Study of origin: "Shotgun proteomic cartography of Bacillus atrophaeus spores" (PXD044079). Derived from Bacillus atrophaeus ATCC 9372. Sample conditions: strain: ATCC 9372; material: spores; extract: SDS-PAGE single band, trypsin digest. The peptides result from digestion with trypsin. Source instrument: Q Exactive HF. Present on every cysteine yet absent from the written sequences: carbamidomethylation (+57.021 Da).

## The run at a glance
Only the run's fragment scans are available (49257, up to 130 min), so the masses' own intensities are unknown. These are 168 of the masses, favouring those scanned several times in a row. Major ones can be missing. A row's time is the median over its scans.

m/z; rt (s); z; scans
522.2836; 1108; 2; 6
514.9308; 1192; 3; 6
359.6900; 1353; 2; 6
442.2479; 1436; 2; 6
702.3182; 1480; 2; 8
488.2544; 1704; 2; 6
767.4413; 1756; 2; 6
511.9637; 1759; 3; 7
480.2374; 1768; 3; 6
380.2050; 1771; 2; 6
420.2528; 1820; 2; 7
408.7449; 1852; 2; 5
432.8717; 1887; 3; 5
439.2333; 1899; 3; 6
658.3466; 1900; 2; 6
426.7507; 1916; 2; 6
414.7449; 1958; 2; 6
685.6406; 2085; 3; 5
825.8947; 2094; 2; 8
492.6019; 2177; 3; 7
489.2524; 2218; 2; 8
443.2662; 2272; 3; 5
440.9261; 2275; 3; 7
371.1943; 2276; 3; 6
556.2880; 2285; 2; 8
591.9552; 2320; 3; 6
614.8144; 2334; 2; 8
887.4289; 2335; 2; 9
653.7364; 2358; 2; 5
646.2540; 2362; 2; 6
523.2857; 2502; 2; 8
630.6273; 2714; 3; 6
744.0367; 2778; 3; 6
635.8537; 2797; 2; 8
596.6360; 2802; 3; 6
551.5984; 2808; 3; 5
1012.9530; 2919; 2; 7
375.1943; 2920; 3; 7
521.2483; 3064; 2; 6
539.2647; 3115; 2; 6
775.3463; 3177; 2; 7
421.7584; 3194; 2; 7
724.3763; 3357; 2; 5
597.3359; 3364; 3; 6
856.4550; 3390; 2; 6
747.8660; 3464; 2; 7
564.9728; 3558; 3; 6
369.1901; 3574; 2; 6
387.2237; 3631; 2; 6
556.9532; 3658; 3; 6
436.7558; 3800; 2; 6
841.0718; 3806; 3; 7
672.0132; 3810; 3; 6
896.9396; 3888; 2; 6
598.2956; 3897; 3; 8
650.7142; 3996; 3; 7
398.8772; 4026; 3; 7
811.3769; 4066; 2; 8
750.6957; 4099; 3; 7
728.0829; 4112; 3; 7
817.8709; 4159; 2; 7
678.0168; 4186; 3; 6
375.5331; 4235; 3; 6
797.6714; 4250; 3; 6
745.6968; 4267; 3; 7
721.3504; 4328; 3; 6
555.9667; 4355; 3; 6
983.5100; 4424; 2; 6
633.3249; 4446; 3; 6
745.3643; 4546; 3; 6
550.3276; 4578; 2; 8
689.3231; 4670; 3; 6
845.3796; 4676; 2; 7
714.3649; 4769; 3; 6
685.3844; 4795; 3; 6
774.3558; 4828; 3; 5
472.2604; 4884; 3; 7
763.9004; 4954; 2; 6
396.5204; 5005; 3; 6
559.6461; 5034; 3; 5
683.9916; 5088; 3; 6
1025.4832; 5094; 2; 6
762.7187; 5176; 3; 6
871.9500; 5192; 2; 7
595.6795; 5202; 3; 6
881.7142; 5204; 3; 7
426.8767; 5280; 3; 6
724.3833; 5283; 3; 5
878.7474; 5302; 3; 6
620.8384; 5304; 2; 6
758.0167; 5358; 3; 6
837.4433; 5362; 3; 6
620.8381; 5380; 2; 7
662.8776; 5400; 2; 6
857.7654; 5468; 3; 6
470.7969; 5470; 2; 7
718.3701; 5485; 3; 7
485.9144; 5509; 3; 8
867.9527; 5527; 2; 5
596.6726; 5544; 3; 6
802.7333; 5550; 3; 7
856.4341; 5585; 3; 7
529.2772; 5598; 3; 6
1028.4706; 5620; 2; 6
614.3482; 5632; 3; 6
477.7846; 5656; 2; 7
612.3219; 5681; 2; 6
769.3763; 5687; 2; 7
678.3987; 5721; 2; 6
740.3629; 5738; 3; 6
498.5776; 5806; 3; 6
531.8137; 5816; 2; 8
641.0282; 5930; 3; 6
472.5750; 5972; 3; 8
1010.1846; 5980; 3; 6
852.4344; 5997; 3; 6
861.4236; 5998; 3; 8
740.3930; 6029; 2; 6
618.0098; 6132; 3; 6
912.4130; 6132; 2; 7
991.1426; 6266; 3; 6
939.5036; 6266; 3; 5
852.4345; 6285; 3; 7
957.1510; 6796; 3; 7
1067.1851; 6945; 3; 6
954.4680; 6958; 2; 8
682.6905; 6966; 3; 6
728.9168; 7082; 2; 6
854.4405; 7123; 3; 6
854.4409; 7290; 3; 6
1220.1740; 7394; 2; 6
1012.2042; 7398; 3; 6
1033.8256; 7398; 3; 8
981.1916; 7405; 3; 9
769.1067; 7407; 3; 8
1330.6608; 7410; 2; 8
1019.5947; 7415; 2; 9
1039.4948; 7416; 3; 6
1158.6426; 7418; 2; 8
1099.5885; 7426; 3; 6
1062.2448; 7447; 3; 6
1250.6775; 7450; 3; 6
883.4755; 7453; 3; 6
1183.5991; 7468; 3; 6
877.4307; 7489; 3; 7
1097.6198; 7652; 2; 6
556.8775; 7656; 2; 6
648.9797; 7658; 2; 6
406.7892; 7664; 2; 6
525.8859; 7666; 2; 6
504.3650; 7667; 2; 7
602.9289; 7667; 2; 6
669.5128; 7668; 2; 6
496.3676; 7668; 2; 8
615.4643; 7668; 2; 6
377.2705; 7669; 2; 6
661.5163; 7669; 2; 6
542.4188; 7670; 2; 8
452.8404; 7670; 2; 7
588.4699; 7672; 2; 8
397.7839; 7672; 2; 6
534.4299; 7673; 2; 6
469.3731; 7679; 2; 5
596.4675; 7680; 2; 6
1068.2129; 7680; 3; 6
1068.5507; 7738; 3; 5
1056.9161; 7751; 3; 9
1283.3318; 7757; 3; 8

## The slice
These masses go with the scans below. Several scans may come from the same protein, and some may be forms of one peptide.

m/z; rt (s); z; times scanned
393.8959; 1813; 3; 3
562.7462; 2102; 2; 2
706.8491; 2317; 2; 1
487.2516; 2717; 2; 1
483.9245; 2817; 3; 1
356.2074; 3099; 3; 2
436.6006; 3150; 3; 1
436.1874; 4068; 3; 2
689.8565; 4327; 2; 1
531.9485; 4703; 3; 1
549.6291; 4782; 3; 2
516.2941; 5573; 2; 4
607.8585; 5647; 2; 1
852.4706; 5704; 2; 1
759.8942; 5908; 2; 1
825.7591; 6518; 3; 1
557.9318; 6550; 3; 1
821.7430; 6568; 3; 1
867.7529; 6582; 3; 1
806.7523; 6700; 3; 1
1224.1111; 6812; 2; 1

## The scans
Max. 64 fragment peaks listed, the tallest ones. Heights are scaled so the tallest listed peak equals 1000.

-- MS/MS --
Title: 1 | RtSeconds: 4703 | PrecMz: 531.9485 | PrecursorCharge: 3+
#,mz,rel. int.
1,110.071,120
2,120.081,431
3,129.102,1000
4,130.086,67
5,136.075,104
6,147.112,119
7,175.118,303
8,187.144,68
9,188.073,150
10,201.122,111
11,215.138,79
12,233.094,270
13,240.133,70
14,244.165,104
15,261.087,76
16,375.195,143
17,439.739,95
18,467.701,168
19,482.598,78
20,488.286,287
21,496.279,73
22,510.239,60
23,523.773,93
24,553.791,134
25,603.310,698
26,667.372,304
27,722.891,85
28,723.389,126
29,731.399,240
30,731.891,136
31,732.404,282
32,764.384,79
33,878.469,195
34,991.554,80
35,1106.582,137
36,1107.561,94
Peaks accounted for:
m/z 175.118: y1 +R
m/z 375.195: y3 +AE
m/z 488.286: y4 +I
m/z 603.310: y5 +D
m/z 731.399: y6 +K
m/z 878.469: y7 +F
m/z 439.739: y7²⁺
m/z 991.554: y8 +I
m/z 496.279: y8²⁺
m/z 1106.582: y9 +D
m/z 667.372: y11²⁺ +KV
m/z 731.891: y12²⁺ +E
m/z 261.087: b2 +ME
m/z 553.791: b9²⁺
m/z 722.891: y12-H2O²⁺
m/z 723.389: y12-NH3²⁺
m/z 233.094: a2
m/z 120.081: immonium F
Possible identities: {"MEKVDIFKDIAER": 0.99}

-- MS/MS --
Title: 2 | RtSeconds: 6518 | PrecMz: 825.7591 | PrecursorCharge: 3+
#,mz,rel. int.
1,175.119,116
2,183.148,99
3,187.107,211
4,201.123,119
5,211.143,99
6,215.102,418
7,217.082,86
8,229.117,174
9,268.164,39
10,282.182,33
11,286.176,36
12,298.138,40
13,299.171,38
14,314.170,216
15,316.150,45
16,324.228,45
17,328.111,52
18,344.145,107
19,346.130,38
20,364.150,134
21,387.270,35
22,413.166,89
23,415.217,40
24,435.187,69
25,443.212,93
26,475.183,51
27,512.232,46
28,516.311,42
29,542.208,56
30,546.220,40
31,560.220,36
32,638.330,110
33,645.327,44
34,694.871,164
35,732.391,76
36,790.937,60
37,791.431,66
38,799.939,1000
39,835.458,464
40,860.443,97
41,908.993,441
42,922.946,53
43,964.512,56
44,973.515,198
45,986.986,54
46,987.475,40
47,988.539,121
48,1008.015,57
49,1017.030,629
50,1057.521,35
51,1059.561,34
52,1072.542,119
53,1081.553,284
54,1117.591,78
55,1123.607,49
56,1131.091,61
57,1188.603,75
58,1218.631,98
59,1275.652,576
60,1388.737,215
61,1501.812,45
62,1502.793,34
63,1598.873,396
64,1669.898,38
Peaks accounted for:
m/z 175.119: y1 +R
m/z 387.270: y3 +LV
m/z 516.311: y4 +E
m/z 732.391: y6 +SE
m/z 860.443: y7 +Q
m/z 988.539: y8 +K
m/z 1117.591: y9 +E
m/z 1218.631: y10 +T
m/z 1275.652: y11 +G
m/z 638.330: y11²⁺
m/z 1388.737: y12 +I
m/z 694.871: y12²⁺
m/z 1501.812: y13 +I
m/z 1598.873: y14 +P
m/z 799.939: y14²⁺
m/z 1669.898: y15 +A
m/z 835.458: y15²⁺
m/z 908.993: y16²⁺ +F
m/z 973.515: y17²⁺ +E
m/z 1017.030: y18²⁺ +S
m/z 1081.553: y19²⁺ +E
m/z 1131.091: y20²⁺ +V
m/z 1188.603: y21²⁺ +D
m/z 215.102: b2 +VD
m/z 314.170: b3 +V
m/z 443.212: b4 +E
m/z 790.937: y14-H2O²⁺
m/z 791.431: y14-NH3²⁺
m/z 964.512: y17-H2O²⁺
m/z 1008.015: y18-H2O²⁺
m/z 1072.542: y19-H2O²⁺
m/z 512.232: b5-H2O
m/z 187.107: a2
m/z 286.176: a3
m/z 415.217: a4
m/z 183.148: int(PI-CO)
m/z 201.123: int(VE-CO)
m/z 211.143: int(PI)
m/z 217.082: int(ES)
m/z 229.117: int(VE)
m/z 282.182: int(API)
m/z 298.138: int(VES-H2O)
m/z 316.150: int(VES)
m/z 324.228: int(PII)
m/z 344.145: int(DVE)
m/z 364.150: int(SEF)
m/z 435.187: int(SEFA)
Possible identities: {"VDVESEFAPIIGTEKQSEELVR": 0.99}

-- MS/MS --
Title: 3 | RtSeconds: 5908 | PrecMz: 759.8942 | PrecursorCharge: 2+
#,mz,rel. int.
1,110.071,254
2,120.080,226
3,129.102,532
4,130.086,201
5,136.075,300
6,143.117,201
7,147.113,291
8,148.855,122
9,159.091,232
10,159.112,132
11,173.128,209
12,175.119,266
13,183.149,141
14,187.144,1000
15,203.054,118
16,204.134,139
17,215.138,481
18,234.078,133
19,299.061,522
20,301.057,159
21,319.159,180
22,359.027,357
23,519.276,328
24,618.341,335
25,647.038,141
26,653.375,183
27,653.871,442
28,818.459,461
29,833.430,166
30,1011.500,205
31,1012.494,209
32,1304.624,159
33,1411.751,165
Peaks accounted for:
m/z 147.113: y1 +K
m/z 204.134: y2 +G
m/z 319.159: y3 +D
m/z 519.276: y5 +TV
m/z 618.341: y6 +V
m/z 818.459: y8 +TV
m/z 215.138: b2 +TL
m/z 129.102: y1-H2O
m/z 130.086: y1-NH3
m/z 187.144: a2
m/z 159.091: immonium W
Possible identities: {"TLADNWTVVTVDGK": 0.99}

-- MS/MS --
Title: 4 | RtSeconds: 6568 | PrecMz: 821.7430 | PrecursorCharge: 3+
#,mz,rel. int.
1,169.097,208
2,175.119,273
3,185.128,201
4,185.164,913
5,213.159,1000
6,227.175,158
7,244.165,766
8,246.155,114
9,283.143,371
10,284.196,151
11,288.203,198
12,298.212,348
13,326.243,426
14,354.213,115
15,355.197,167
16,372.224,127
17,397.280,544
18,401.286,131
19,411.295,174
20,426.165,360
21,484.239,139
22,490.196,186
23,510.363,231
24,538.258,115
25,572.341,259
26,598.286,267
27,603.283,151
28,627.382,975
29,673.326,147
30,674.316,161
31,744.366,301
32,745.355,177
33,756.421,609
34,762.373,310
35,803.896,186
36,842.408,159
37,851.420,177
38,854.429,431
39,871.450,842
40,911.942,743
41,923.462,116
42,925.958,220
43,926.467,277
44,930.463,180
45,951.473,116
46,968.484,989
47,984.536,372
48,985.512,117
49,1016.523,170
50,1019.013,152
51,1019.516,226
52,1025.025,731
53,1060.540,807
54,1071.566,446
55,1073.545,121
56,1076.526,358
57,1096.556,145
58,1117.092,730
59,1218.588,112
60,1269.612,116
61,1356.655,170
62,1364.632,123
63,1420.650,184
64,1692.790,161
Peaks accounted for:
m/z 175.119: y1 +R
m/z 288.203: y2 +I
m/z 401.286: y3 +I
m/z 627.382: y5 +PE
m/z 756.421: y6 +E
m/z 871.450: y7 +D
m/z 984.536: y8 +L
m/z 1071.566: y9 +S
m/z 1218.588: y10 +M[Oxidation]
m/z 1420.650: y12 +SD
m/z 851.420: y15²⁺ +PAL
m/z 762.373: b8
m/z 930.463: b10 +PA
m/z 854.429: y7-NH3
m/z 1356.655: y12-CH4SO
m/z 490.196: b5-NH3
m/z 603.283: b6-NH3
m/z 673.326: b7-H2O
m/z 674.316: b7-NH3
m/z 744.366: b8-H2O
m/z 745.355: b8-NH3
m/z 842.408: b9-NH3
m/z 484.239: int(PALSD)
Possible identities: {"QTGYGIAAPALSDM[Oxidation]SLDEPEIIR": 0.99}

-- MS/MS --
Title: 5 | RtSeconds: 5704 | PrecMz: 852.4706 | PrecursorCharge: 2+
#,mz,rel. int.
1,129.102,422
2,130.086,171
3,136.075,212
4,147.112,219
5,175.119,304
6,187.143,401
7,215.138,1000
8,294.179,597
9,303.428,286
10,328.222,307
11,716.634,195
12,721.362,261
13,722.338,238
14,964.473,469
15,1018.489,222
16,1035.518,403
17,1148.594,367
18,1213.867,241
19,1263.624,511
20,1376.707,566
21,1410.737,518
Peaks accounted for:
m/z 147.112: y1 +K
m/z 294.179: y2 +F
m/z 964.473: y9
m/z 1035.518: y10 +A
m/z 1148.594: y11 +L
m/z 1263.624: y12 +D
m/z 1376.707: y13 +L
m/z 215.138: b2 +TL
m/z 328.222: b3 +I
m/z 1410.737: b14
m/z 129.102: y1-H2O
m/z 130.086: y1-NH3
m/z 1018.489: y10-NH3
m/z 187.143: a2
Possible identities: {"TLILDLASRPGGTDFK": 0.99}

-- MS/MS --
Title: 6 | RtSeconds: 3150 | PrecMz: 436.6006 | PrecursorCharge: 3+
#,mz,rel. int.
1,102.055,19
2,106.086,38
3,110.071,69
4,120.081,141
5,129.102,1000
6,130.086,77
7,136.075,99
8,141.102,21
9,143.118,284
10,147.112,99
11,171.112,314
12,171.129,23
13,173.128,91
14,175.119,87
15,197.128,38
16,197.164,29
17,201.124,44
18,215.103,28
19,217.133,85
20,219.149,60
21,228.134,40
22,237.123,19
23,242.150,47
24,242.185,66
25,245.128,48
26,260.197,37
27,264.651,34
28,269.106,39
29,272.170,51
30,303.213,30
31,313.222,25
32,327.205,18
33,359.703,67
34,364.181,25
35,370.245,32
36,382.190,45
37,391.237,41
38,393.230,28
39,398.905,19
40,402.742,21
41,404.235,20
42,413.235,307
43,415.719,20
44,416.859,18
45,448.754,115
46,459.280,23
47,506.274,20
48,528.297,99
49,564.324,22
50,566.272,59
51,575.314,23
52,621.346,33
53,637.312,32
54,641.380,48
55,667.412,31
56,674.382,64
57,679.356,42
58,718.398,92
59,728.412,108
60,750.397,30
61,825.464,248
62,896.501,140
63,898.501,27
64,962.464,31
Peaks accounted for:
m/z 147.112: y1 +K
m/z 260.197: y2 +I
m/z 391.237: y3 +M
m/z 528.297: y4 +H
m/z 264.651: y4²⁺
m/z 641.380: y5 +I
m/z 728.412: y6 +S
m/z 825.464: y7 +P
m/z 413.235: y7²⁺
m/z 896.501: y8 +A
m/z 448.754: y8²⁺
m/z 398.905: y11³⁺ +KAV
m/z 242.185: b2 +LK
m/z 313.222: b3 +A
m/z 667.412: b7
m/z 459.280: b9²⁺ +IH
m/z 129.102: y1-H2O
m/z 130.086: y1-NH3
m/z 404.235: y7-H2O²⁺
m/z 242.150: int(AVA)
m/z 370.245: int(KAVA)
m/z 382.190: int(IHM)
m/z 566.272: int(PSIHM)
m/z 679.356: int(PSIHMI)
m/z 110.071: immonium H
Possible identities: {"LKAVAPSIHMIK": 0.99}

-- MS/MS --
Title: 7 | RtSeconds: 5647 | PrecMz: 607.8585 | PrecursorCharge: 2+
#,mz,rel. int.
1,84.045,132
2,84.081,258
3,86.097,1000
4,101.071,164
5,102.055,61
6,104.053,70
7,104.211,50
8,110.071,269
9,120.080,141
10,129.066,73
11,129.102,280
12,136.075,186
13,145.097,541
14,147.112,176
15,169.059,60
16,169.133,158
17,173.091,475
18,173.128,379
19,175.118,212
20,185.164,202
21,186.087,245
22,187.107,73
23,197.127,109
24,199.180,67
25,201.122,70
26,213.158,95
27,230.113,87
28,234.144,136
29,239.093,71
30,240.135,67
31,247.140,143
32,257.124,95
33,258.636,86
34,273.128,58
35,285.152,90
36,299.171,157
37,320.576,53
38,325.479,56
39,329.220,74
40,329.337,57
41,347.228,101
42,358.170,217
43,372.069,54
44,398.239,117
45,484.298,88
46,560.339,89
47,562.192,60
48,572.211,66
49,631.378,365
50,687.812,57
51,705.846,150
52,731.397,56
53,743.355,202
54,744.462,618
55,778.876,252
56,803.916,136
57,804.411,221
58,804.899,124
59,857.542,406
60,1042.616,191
Peaks accounted for:
m/z 147.112: y1 +K
m/z 234.144: y2 +S
m/z 347.228: y3 +L
m/z 560.339: y5 +NV
m/z 631.378: y6 +A
m/z 744.462: y7 +L
m/z 857.542: y8 +I
m/z 1042.616: y10 +GQ
m/z 173.091: b2 +TA
m/z 230.113: b3 +G
m/z 358.170: b4 +Q
m/z 129.102: y1-H2O
m/z 329.220: y3-H2O
m/z 484.298: y9-H2O²⁺
m/z 145.097: a2
m/z 129.066: int(AG)
m/z 173.128: int(LS-CO)
m/z 185.164: int(VL-CO)
m/z 186.087: int(GQ)
m/z 201.122: int(LS)
m/z 213.158: int(VL)
m/z 257.124: int(AGQ)
m/z 285.152: int(ANV)
m/z 299.171: int(GQI)
m/z 398.239: int(LANV)
m/z 84.045: immonium Q-NH3
m/z 84.081: immonium K-NH3
m/z 86.097: immonium L/I
m/z 101.071: immonium Q
Possible identities: {"TAGQILANVLSK": 0.99}

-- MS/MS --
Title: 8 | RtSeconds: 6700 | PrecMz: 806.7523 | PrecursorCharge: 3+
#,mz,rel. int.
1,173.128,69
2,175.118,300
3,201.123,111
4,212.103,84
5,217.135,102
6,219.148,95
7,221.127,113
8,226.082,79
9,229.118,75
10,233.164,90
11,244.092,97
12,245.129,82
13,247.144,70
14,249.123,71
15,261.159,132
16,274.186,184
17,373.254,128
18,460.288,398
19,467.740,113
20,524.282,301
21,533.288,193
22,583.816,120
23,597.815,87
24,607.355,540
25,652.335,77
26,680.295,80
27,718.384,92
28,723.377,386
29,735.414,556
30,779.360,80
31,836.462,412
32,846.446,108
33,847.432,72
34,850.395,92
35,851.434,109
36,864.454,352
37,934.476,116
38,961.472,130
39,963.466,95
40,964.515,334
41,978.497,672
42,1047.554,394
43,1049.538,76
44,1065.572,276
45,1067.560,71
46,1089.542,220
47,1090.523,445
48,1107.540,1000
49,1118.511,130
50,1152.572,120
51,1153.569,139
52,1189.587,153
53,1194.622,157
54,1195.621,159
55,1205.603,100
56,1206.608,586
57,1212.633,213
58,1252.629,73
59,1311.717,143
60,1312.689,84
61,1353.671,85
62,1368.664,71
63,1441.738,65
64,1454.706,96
Peaks accounted for:
m/z 175.118: y1 +R
m/z 274.186: y2 +V
m/z 373.254: y3 +V
m/z 460.288: y4 +S
m/z 607.355: y5 +F
m/z 735.414: y6 +Q
m/z 864.454: y7 +E
m/z 978.497: y8 +N
m/z 1107.540: y9 +E
m/z 1206.608: y10 +V
m/z 1353.671: y11 +F
m/z 1454.706: y12 +T
m/z 201.123: b2 +LS
m/z 652.335: b6
m/z 723.377: b7 +A
m/z 836.462: b8 +I
m/z 964.515: b9 +Q
m/z 1065.572: b10 +T
m/z 533.288: b10²⁺
m/z 1212.633: b11 +F
m/z 1311.717: b12 +V
m/z 718.384: y6-NH3
m/z 846.446: y7-H2O
m/z 847.432: y7-NH3
m/z 961.472: y8-NH3
m/z 1089.542: y9-H2O
m/z 1090.523: y9-NH3
m/z 1189.587: y10-NH3
m/z 1047.554: b10-H2O
m/z 524.282: b10-H2O²⁺
m/z 1194.622: b11-H2O
m/z 1195.621: b11-NH3
m/z 597.815: b11-H2O²⁺
m/z 173.128: a2
m/z 219.148: int(FV-CO)
m/z 221.127: int(TF-CO)
m/z 226.082: int(EN-H2O)
m/z 229.118: int(VE)
m/z 244.092: int(EN)
m/z 247.144: int(FV)
m/z 249.123: int(TF)
Possible identities: {"LSNISHAIQTFVENEQFSVVR": 0.99}

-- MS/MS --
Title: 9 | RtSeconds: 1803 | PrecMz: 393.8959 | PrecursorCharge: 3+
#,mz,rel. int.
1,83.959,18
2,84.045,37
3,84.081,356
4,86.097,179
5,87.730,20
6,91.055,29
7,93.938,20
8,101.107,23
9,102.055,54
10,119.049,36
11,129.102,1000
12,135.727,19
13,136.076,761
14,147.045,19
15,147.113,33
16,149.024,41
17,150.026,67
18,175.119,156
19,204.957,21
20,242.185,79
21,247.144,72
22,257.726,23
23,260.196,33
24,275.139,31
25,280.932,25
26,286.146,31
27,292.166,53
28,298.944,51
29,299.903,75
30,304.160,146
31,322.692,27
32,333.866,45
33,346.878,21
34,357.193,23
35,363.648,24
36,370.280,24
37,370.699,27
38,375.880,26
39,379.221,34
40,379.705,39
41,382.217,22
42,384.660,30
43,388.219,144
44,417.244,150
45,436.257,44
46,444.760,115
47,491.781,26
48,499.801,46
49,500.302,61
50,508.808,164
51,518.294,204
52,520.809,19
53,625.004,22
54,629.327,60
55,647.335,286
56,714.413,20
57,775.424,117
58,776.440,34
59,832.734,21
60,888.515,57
Peaks accounted for:
m/z 175.119: y1 +R
m/z 304.160: y2 +E
m/z 417.244: y3 +L
m/z 518.294: y4 +T
m/z 647.335: y5 +E
m/z 775.424: y6 +K
m/z 388.219: y6²⁺
m/z 888.515: y7 +L
m/z 444.760: y7²⁺
m/z 508.808: y8²⁺ +K
m/z 292.166: b2 +YK
m/z 382.217: b6²⁺
m/z 629.327: y5-H2O
m/z 379.705: y6-NH3²⁺
m/z 499.801: y8-H2O²⁺
m/z 275.139: b2-NH3
m/z 322.692: b5-H2O²⁺
m/z 242.185: int(KL)
m/z 370.280: int(KLK)
m/z 84.045: immonium E-H2O
m/z 84.081: immonium K-NH3
m/z 86.097: immonium L/I
m/z 101.107: immonium K
m/z 102.055: immonium E
m/z 136.076: immonium Y
Possible identities: {"YKLKETLER": 0.99}

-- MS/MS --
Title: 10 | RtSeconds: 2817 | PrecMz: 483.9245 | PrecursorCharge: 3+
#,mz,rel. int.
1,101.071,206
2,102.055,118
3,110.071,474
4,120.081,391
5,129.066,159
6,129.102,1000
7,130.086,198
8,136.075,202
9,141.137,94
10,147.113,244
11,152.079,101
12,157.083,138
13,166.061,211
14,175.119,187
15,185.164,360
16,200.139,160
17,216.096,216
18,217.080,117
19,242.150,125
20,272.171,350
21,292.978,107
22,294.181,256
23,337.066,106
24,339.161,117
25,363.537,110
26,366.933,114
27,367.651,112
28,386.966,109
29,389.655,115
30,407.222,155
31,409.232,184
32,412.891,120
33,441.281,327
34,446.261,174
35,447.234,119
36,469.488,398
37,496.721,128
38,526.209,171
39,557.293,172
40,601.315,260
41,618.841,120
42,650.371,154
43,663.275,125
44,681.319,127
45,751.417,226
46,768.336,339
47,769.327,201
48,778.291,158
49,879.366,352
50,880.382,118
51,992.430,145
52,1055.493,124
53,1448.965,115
Peaks accounted for:
m/z 147.113: y1 +K
m/z 294.181: y2 +F
m/z 768.336: y6
m/z 200.139: b2 +AK
m/z 441.281: b4 +QL
m/z 129.102: y1-H2O
m/z 130.086: y1-NH3
m/z 879.366: y7-NH3
m/z 101.071: immonium Q
m/z 102.055: immonium E
m/z 120.081: immonium F
Possible identities: {"AKQLIQSEEEFK": 0.99}

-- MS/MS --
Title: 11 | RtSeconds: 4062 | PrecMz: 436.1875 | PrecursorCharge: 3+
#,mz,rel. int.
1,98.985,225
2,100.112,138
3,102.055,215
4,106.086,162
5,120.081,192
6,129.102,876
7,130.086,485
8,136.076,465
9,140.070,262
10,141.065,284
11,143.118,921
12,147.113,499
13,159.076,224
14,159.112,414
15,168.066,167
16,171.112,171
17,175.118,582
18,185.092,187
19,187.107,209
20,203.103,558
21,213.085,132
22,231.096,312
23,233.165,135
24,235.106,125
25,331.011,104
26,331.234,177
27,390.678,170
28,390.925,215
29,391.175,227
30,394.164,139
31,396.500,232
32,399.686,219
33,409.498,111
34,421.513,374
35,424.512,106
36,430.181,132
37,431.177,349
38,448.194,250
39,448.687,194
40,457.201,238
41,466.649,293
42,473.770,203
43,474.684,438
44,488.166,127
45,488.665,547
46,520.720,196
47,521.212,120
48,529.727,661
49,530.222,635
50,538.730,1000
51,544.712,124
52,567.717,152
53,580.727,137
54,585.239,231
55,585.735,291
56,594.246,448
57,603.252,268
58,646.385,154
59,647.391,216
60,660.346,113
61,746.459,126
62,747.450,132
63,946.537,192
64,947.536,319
Peaks accounted for:
m/z 147.113: y1 +K
m/z 331.234: y3 +AL
m/z 399.686: y7²⁺
m/z 457.201: y8²⁺ +D
m/z 538.730: y9²⁺ +Y
m/z 603.252: y10²⁺ +E
m/z 231.096: b2 +TE
m/z 394.164: b3 +Y
m/z 129.102: y1-H2O
m/z 130.086: y1-NH3
m/z 390.678: y7-H2O²⁺
m/z 391.175: y7-NH3²⁺
m/z 448.194: y8-H2O²⁺
m/z 448.687: y8-NH3²⁺
m/z 529.727: y9-H2O²⁺
m/z 530.222: y9-NH3²⁺
m/z 594.246: y10-H2O²⁺
m/z 213.085: b2-H2O
m/z 203.103: a2
m/z 430.181: prec-H2O³⁺
m/z 102.055: immonium E
m/z 136.076: immonium Y
Possible identities: {"TEYDQVSDALK plus a calcium ion in place of two protons (+37.947 Da), site not determined": 0.90}

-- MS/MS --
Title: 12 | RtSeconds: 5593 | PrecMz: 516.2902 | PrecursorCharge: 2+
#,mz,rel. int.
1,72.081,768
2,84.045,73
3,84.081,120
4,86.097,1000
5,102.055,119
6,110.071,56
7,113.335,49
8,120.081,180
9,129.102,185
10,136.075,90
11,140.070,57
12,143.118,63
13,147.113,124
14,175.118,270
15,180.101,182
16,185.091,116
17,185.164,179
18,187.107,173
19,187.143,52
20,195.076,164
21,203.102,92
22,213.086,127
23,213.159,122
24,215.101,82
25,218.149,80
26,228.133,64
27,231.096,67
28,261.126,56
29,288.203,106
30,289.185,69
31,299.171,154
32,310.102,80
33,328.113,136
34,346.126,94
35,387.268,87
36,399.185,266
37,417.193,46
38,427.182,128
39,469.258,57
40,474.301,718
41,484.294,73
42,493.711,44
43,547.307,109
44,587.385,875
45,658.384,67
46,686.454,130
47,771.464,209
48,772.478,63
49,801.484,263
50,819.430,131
Peaks accounted for:
m/z 175.118: y1 +R
m/z 288.203: y2 +L
m/z 387.268: y3 +V
m/z 474.301: y4 +S
m/z 587.385: y5 +L
m/z 686.454: y6 +V
m/z 801.484: y7 +D
m/z 231.096: b2 +ET
m/z 346.126: b3 +D
m/z 213.086: b2-H2O
m/z 328.113: b3-H2O
m/z 427.182: b4-H2O
m/z 102.055: a1
m/z 203.102: a2
m/z 185.164: int(VL-CO)
m/z 187.107: int(SV)
m/z 213.159: int(VL)
m/z 215.101: int(DV)
m/z 72.081: immonium V
m/z 84.045: immonium E-H2O
m/z 86.097: immonium L/I
Possible identities: {"ETDVLSVLR": 0.99}

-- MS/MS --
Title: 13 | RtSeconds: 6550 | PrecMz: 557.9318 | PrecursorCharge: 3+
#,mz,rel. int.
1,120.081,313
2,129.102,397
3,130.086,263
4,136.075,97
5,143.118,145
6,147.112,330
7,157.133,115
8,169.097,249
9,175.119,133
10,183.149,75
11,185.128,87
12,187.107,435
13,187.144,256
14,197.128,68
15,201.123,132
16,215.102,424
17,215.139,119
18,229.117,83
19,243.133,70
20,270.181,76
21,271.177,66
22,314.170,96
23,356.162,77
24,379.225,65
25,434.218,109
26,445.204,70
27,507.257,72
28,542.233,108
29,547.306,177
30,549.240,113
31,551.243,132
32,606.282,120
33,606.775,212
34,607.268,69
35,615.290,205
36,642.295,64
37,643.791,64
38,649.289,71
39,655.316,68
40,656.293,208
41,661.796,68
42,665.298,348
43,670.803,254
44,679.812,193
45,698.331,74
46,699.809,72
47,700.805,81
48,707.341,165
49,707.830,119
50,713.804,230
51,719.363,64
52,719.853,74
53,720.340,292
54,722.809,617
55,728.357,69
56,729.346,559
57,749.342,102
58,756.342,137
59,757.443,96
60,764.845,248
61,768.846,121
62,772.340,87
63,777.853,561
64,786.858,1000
Against scan 2, the neutral mass is about 803.48 Da lighter. Shared peaks include that scan's b2 and b3. Moved by the same mass, divided by the ion's charge: that scan's y18²⁺ to 615.290 (y11²⁺ here), y19²⁺ to 679.812 (y12²⁺ here), y20²⁺ to 729.346 (y13²⁺ here), y21²⁺ to 786.858 (y14²⁺ here).
Peaks accounted for:
m/z 147.112: y1 +K
m/z 434.218: y4 +GTE
m/z 547.306: y5 +I
m/z 757.443: y7 +PI
m/z 379.225: y7²⁺
m/z 615.290: y11²⁺
m/z 679.812: y12²⁺ +E
m/z 729.346: y13²⁺ +V
m/z 786.858: y14²⁺ +D
m/z 215.102: b2 +VD
m/z 314.170: b3 +V
m/z 129.102: y1-H2O
m/z 130.086: y1-NH3
m/z 606.282: y11-H2O²⁺
m/z 606.775: y11-NH3²⁺
m/z 670.803: y12-H2O²⁺
m/z 720.340: y13-H2O²⁺
m/z 777.853: y14-H2O²⁺
m/z 187.107: a2
m/z 169.097: int(AP)
m/z 201.123: int(VE-CO)
m/z 229.117: int(VE)
m/z 120.081: immonium F
Possible identities: {"VDVESEFAPIIGTEK with a calcium ion in place of two protons (+37.947 Da); the site is not settled": 0.90}

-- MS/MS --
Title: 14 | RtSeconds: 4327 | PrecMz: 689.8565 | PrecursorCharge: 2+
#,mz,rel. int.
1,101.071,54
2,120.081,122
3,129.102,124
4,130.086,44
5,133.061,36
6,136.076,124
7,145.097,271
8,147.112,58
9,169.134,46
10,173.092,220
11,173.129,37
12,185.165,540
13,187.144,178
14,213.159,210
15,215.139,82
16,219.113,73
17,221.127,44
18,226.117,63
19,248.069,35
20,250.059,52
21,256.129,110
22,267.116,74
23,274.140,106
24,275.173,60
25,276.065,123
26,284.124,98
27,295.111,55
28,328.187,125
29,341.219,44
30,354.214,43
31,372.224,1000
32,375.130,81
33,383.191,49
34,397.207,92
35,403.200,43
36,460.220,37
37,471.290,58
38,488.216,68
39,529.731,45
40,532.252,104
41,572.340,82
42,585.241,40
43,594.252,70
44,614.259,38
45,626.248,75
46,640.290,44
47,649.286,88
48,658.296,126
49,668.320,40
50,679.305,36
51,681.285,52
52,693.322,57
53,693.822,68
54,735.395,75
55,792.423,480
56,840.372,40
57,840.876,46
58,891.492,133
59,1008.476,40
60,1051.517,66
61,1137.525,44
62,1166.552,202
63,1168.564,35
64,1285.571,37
Peaks accounted for:
m/z 147.112: y1 +K
m/z 275.173: y3 +GA
m/z 372.224: y4 +P
m/z 471.290: y5 +V
m/z 572.340: y6 +T
m/z 735.395: y7 +Y
m/z 792.423: y8 +G
m/z 891.492: y9 +V
m/z 1051.517: y10 +C
m/z 1166.552: y11 +D
m/z 213.159: b2 +LV
m/z 328.187: b3 +D
m/z 488.216: b4 +C
m/z 129.102: y1-H2O
m/z 130.086: y1-NH3
m/z 354.214: y4-H2O
m/z 185.165: a2
m/z 460.220: a4
m/z 226.117: int(PGA)
m/z 248.069: int(DC-CO)
m/z 276.065: int(DC)
m/z 375.130: int(VDC)
m/z 136.076: immonium Y
Possible identities: {"LVDCVGYTVPGAK": 0.99}

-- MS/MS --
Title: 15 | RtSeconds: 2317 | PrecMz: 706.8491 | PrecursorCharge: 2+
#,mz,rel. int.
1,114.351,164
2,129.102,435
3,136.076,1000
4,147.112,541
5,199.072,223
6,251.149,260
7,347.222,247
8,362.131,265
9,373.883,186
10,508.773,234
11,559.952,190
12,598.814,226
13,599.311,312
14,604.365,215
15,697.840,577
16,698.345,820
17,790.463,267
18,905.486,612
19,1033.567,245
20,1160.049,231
Peaks accounted for:
m/z 147.112: y1 +K
m/z 604.365: y5
m/z 790.463: y7 +SV
m/z 905.486: y8 +D
m/z 1033.567: y9 +Q
m/z 598.814: y10²⁺ +Y
m/z 129.102: y1-H2O
m/z 508.773: y9-NH3²⁺
m/z 199.072: b2-H2O
m/z 362.131: b3-H2O
m/z 697.840: prec-H2O²⁺
m/z 698.345: prec-NH3²⁺
m/z 136.076: immonium Y
m/z 599.311: y10²⁺ iso1
Possible identities: {"ESYQDSVKETVK": 0.99}

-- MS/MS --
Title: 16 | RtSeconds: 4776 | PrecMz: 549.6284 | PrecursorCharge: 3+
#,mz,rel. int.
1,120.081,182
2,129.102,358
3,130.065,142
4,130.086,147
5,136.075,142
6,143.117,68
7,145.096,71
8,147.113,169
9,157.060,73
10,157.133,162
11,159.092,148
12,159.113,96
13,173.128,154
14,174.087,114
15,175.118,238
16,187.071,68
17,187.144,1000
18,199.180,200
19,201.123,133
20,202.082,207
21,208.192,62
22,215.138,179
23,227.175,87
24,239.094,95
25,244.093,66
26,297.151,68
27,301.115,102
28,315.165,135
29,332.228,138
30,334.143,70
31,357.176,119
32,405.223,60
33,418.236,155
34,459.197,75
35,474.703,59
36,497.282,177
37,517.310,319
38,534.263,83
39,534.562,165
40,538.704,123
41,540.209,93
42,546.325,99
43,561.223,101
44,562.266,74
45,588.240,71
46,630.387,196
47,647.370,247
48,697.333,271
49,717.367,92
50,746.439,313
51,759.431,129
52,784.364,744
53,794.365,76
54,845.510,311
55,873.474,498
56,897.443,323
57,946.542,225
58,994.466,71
Against scan 3, this peptide measures about 128.09 Da heavier. Shared peaks include scan 3's b2 and y1. Moved by the same mass: scan 3's y2 to 332.228 (y3 here), y5 to 647.370 (y6 here), y6 to 746.439 (y7 here), y8 to 946.542 (y9 here).
Peaks accounted for:
m/z 147.113: y1 +K
m/z 332.228: y3 +GK
m/z 546.325: y5 +VD
m/z 647.370: y6 +T
m/z 746.439: y7 +V
m/z 845.510: y8 +V
m/z 946.542: y9 +T
m/z 215.138: b2 +TL
m/z 129.102: y1-H2O
m/z 130.086: y1-NH3
m/z 784.364: b7-H2O
m/z 187.144: a2
m/z 301.115: int(ADN)
m/z 159.092: immonium W
Possible identities: {"TLADNWTVVTVDGKK": 0.99}
Likely interfering peptide: LLNEIVATAR, charge 2, m/z 550.33; its peaks: y1 175.118, b2 227.175, y4 418.236, y5 517.310, y6 630.387, y7 759.431, y8 873.474

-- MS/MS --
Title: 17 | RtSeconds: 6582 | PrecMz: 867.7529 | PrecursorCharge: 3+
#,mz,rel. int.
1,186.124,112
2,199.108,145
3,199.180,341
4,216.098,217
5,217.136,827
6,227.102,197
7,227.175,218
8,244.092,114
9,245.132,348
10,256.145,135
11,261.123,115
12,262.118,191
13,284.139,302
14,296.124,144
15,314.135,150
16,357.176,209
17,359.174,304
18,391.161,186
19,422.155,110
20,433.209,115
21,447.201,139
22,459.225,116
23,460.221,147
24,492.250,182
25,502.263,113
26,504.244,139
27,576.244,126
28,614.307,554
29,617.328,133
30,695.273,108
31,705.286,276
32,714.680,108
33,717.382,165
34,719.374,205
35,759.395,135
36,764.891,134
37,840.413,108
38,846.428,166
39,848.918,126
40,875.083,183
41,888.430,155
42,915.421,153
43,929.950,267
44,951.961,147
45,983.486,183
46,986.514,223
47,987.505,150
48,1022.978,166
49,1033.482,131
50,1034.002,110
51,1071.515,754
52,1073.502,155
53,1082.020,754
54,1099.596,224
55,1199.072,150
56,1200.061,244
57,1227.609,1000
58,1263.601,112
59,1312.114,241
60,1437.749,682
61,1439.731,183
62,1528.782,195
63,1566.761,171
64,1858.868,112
Peaks accounted for:
m/z 717.382: y7
m/z 846.428: y8 +E
m/z 983.486: y9 +H
m/z 492.250: y9²⁺
m/z 1227.609: y11 +PF
m/z 614.307: y11²⁺
m/z 1437.749: y13 +PI
m/z 719.374: y13²⁺
m/z 1858.868: y16 +YEE
m/z 929.950: y16²⁺
m/z 1022.978: y17²⁺ +W
m/z 1071.515: y18²⁺ +P
m/z 245.132: b2 +MI
m/z 359.174: b3 +N
m/z 460.221: b4 +T
m/z 217.136: a2
m/z 199.108: int(TP)
m/z 216.098: int(NT)
m/z 227.102: int(EP)
m/z 256.145: int(PW-CO)
m/z 284.139: int(PW)
m/z 422.155: int(YEE)
m/z 447.201: int(PWY)
m/z 576.244: int(PWYE)
m/z 705.286: int(PWYEE)
Possible identities: {"MINTPWYEEPIPFHEAAEIGTR": 0.99}

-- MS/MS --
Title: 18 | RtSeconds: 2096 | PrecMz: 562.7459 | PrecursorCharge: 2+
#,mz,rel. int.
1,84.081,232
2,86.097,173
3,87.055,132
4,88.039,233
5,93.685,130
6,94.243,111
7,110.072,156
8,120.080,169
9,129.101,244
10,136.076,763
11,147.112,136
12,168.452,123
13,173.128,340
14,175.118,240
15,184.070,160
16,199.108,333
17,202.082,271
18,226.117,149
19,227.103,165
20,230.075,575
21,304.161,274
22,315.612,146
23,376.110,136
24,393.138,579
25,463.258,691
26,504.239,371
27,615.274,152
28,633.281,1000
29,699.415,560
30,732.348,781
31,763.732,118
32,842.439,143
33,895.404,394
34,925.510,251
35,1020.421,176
Peaks accounted for:
m/z 175.118: y1 +R
m/z 304.161: y2 +E
m/z 504.239: y4 +AE
m/z 633.281: y5 +E
m/z 732.348: y6 +V
m/z 895.404: y7 +Y
m/z 230.075: b2 +ND
m/z 393.138: b3 +Y
m/z 615.274: y5-H2O
m/z 376.110: b3-NH3
m/z 87.055: a1
m/z 202.082: a2
m/z 88.039: immonium D
m/z 136.076: immonium Y
Possible identities: {"NDYVEAEER": 0.99}

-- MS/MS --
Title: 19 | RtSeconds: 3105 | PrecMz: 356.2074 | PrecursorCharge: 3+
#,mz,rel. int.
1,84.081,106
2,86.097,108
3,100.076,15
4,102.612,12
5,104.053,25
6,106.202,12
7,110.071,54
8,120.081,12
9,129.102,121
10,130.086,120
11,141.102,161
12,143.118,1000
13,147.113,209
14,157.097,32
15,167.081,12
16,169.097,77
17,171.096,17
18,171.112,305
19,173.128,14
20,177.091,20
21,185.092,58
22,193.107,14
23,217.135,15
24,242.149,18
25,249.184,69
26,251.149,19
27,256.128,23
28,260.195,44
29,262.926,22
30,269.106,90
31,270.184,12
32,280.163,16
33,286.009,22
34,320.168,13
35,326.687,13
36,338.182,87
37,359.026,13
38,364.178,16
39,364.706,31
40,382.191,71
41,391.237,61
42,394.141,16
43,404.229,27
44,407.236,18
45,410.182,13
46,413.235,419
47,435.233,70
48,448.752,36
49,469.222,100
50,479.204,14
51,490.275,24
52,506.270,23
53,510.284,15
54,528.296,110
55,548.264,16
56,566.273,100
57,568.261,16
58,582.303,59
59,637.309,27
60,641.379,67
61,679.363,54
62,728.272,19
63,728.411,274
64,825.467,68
Against scan 6, the neutral mass is about 241.18 Da lighter. Recurring here: scan 6's y2, y3, y4, y5, y6, y7, y7²⁺ and y8²⁺.
Peaks accounted for:
m/z 147.113: y1 +K
m/z 260.195: y2 +I
m/z 391.237: y3 +M
m/z 528.296: y4 +H
m/z 641.379: y5 +I
m/z 728.411: y6 +S
m/z 364.706: y6²⁺
m/z 825.467: y7 +P
m/z 413.235: y7²⁺
m/z 448.752: y8²⁺ +A
m/z 171.112: b2 +AV
m/z 242.149: b3 +A
m/z 129.102: y1-H2O
m/z 130.086: y1-NH3
m/z 510.284: y4-H2O
m/z 404.229: y7-H2O²⁺
m/z 143.118: a2
m/z 141.102: int(AP-CO)
m/z 157.097: int(PS-CO)
m/z 167.081: int(PS-H2O)
m/z 169.097: int(AP)
m/z 185.092: int(PS)
m/z 251.149: int(IH)
m/z 256.128: int(APS)
m/z 269.106: int(HM)
m/z 338.182: int(SIH)
m/z 382.191: int(IHM)
m/z 435.233: int(PSIH)
m/z 469.222: int(SIHM)
m/z 566.273: int(PSIHM)
m/z 679.363: int(PSIHMI)
m/z 84.081: immonium K-NH3
m/z 86.097: immonium L/I
m/z 104.053: immonium M
m/z 110.071: immonium H
Possible identities: {"AVAPSIHMIK": 0.99}

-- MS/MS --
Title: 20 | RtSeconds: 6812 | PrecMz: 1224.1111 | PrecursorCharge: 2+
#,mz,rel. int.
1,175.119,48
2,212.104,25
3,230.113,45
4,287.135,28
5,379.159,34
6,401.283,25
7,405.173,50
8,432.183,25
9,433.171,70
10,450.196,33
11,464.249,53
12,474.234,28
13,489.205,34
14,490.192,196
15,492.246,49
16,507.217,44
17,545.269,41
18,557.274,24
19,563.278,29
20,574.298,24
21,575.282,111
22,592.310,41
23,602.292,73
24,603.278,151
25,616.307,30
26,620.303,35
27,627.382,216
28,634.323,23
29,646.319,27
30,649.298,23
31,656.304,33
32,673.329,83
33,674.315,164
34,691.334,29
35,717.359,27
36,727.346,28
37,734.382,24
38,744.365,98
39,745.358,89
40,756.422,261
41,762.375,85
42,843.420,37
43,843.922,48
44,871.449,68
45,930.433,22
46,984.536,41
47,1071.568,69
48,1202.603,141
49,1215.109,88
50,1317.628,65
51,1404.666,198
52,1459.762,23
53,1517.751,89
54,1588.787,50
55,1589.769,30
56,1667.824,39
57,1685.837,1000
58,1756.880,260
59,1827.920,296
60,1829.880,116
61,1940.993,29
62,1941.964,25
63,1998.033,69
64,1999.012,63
Against scan 4, the neutral mass is about 16.00 Da lighter. Recurring here: scan 4's b8, y1, y3, y5, y6, y7, y8 and y9. Moved by the same mass, divided by the ion's charge: scan 4's y10 to 1202.603, y12 to 1404.666, y15²⁺ to 843.420.
Peaks accounted for:
m/z 175.119: y1 +R
m/z 401.283: y3 +II
m/z 627.382: y5 +PE
m/z 756.422: y6 +E
m/z 871.449: y7 +D
m/z 984.536: y8 +L
m/z 1071.568: y9 +S
m/z 1202.603: y10 +M
m/z 1317.628: y11 +D
m/z 1404.666: y12 +S
m/z 1517.751: y13 +L
m/z 1588.787: y14 +A
m/z 1685.837: y15 +P
m/z 843.420: y15²⁺
m/z 1756.880: y16 +A
m/z 1827.920: y17 +A
m/z 1940.993: y18 +I
m/z 1998.033: y19 +G
m/z 230.113: b2 +QT
m/z 287.135: b3 +G
m/z 450.196: b4 +Y
m/z 507.217: b5 +G
m/z 620.303: b6 +I
m/z 691.334: b7 +A
m/z 762.375: b8 +A
m/z 1667.824: y15-H2O
m/z 212.104: b2-H2O
m/z 432.183: b4-H2O
m/z 433.171: b4-NH3
m/z 489.205: b5-H2O
m/z 490.192: b5-NH3
m/z 602.292: b6-H2O
m/z 603.278: b6-NH3
m/z 673.329: b7-H2O
m/z 674.315: b7-NH3
m/z 744.365: b8-H2O
m/z 745.358: b8-NH3
m/z 592.310: a6
m/z 734.382: a8
m/z 1215.109: prec-H2O²⁺
m/z 379.159: int(TGYG)
m/z 843.922: y15²⁺ iso1
Possible identities: {"QTGYGIAAPALSDMSLDEPEIIR": 0.99}

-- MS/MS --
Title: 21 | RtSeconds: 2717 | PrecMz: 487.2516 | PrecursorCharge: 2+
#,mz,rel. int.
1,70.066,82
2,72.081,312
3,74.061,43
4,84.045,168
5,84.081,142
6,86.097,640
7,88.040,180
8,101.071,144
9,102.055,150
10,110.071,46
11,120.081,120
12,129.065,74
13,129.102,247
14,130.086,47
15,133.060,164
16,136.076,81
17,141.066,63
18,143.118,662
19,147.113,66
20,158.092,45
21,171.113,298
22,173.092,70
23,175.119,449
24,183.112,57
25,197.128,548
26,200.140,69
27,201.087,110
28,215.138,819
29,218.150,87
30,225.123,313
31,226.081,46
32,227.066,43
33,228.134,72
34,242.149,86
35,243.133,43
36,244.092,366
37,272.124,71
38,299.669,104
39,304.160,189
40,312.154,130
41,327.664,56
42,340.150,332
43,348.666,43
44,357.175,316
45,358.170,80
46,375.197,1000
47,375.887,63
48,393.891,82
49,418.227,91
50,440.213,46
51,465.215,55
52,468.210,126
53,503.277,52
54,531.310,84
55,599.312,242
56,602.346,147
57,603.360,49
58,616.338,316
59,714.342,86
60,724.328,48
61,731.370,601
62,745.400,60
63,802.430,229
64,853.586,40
Peaks accounted for:
m/z 175.119: y1 +R
m/z 304.160: y2 +E
m/z 375.197: y3 +A
m/z 616.338: y5 +QI
m/z 731.370: y6 +D
m/z 243.133: b2 +EL
m/z 158.092: y1-NH3
m/z 358.170: y3-NH3
m/z 299.669: y5-H2O²⁺
m/z 714.342: y6-NH3
m/z 225.123: b2-H2O
m/z 340.150: b3-H2O
m/z 468.210: b4-H2O
m/z 102.055: a1
m/z 215.138: a2
m/z 173.092: int(AE-CO)
m/z 201.087: int(AE)
m/z 244.092: int(DQ)
m/z 357.175: int(LDQ)
m/z 84.045: immonium E-H2O
m/z 86.097: immonium L/I
m/z 88.040: immonium D
m/z 101.071: immonium Q
Possible identities: {"ELDQIAER": 0.99}
Likely interfering peptide: AVAEALAEAK, charge 2, m/z 486.77; its peaks: y1 147.113, b2 171.113, y2 218.150, b3 242.149, y4 418.227, y5 531.310, y6 602.346, y8 802.430

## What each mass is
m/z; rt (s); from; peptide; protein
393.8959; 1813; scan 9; YKLKETLER; Stage IV sporulation protein A (A0ABM5LYL6)
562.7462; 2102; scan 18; NDYVEAEER; Stage IV sporulation protein A (A0ABM5LYL6)
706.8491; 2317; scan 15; ESYQDSVKETVK; Stage IV sporulation protein A (A0ABM5LYL6)
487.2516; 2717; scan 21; ELDQIAER; map
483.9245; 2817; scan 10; AKQLIQSEEEFK; Bacillithiol system redox-active protein YtxJ (A0ABN3ZGP4)
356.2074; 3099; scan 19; AVAPSIHMIK; Stage IV sporulation protein A (A0ABM5LYL6)
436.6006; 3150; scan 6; LKAVAPSIHMIK; Stage IV sporulation protein A (A0ABM5LYL6)
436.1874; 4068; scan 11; TEYDQVSDALK + a calcium ion in place of two protons (+37.947 Da) (site open); Stage IV sporulation protein A (A0ABM5LYL6)
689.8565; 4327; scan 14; LVDCVGYTVPGAK; Stage IV sporulation protein A (A0ABM5LYL6)
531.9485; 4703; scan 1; MEKVDIFKDIAER; Stage IV sporulation protein A (A0ABM5LYL6)
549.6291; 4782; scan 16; TLADNWTVVTVDGKK; map
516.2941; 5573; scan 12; ETDVLSVLR; Stage IV sporulation protein A (A0ABM5LYL6)
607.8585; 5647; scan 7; TAGQILANVLSK; Dipicolinate synthase subunit A (A0ABN3Z8N2)
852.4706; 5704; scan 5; TLILDLASRPGGTDFK; Dipicolinate synthase subunit A (A0ABN3Z8N2)
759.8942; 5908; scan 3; TLADNWTVVTVDGK; map
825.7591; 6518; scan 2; VDVESEFAPIIGTEKQSEELVR; Stage IV sporulation protein A (A0ABM5LYL6)
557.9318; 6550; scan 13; VDVESEFAPIIGTEK, carrying a calcium ion in place of two protons (+37.947 Da) at an undetermined site; Stage IV sporulation protein A (A0ABM5LYL6)
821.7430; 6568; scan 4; QTGYGIAAPALSDM[Oxidation]SLDEPEIIR; Stage IV sporulation protein A (A0ABM5LYL6)
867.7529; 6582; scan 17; MINTPWYEEPIPFHEAAEIGTR; Stage IV sporulation protein A (A0ABM5LYL6)
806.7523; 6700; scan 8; LSNISHAIQTFVENEQFSVVR; map
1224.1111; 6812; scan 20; QTGYGIAAPALSDMSLDEPEIIR; Stage IV sporulation protein A (A0ABM5LYL6)

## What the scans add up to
- Scans 1, 2, 4, 6, 9, 11, 12, 13, 14, 15, 17, 18, 19 and 20: 13 peptides of Stage IV sporulation protein A (BATR1942_09270, A0ABM5LYL6). These scans cover residues 1-13, 95-107, 117-138, 163-171, 222-230, 260-271, 348-358, 362-384, 393-426 and 470-478 of its 492 residues.
- Scans 3, 8, 16 and 21: 4 peptides of Methionine aminopeptidase (map, A0ABM5M3L0). These scans cover residues 39-46, 143-163 and 213-227 of its 248 residues.
- Scans 5 and 7: 2 peptides of Dipicolinate synthase subunit A (BATR1942_06170, A0ABN3Z8N2). These scans cover residues 237-252 and 275-286 of its 297 residues.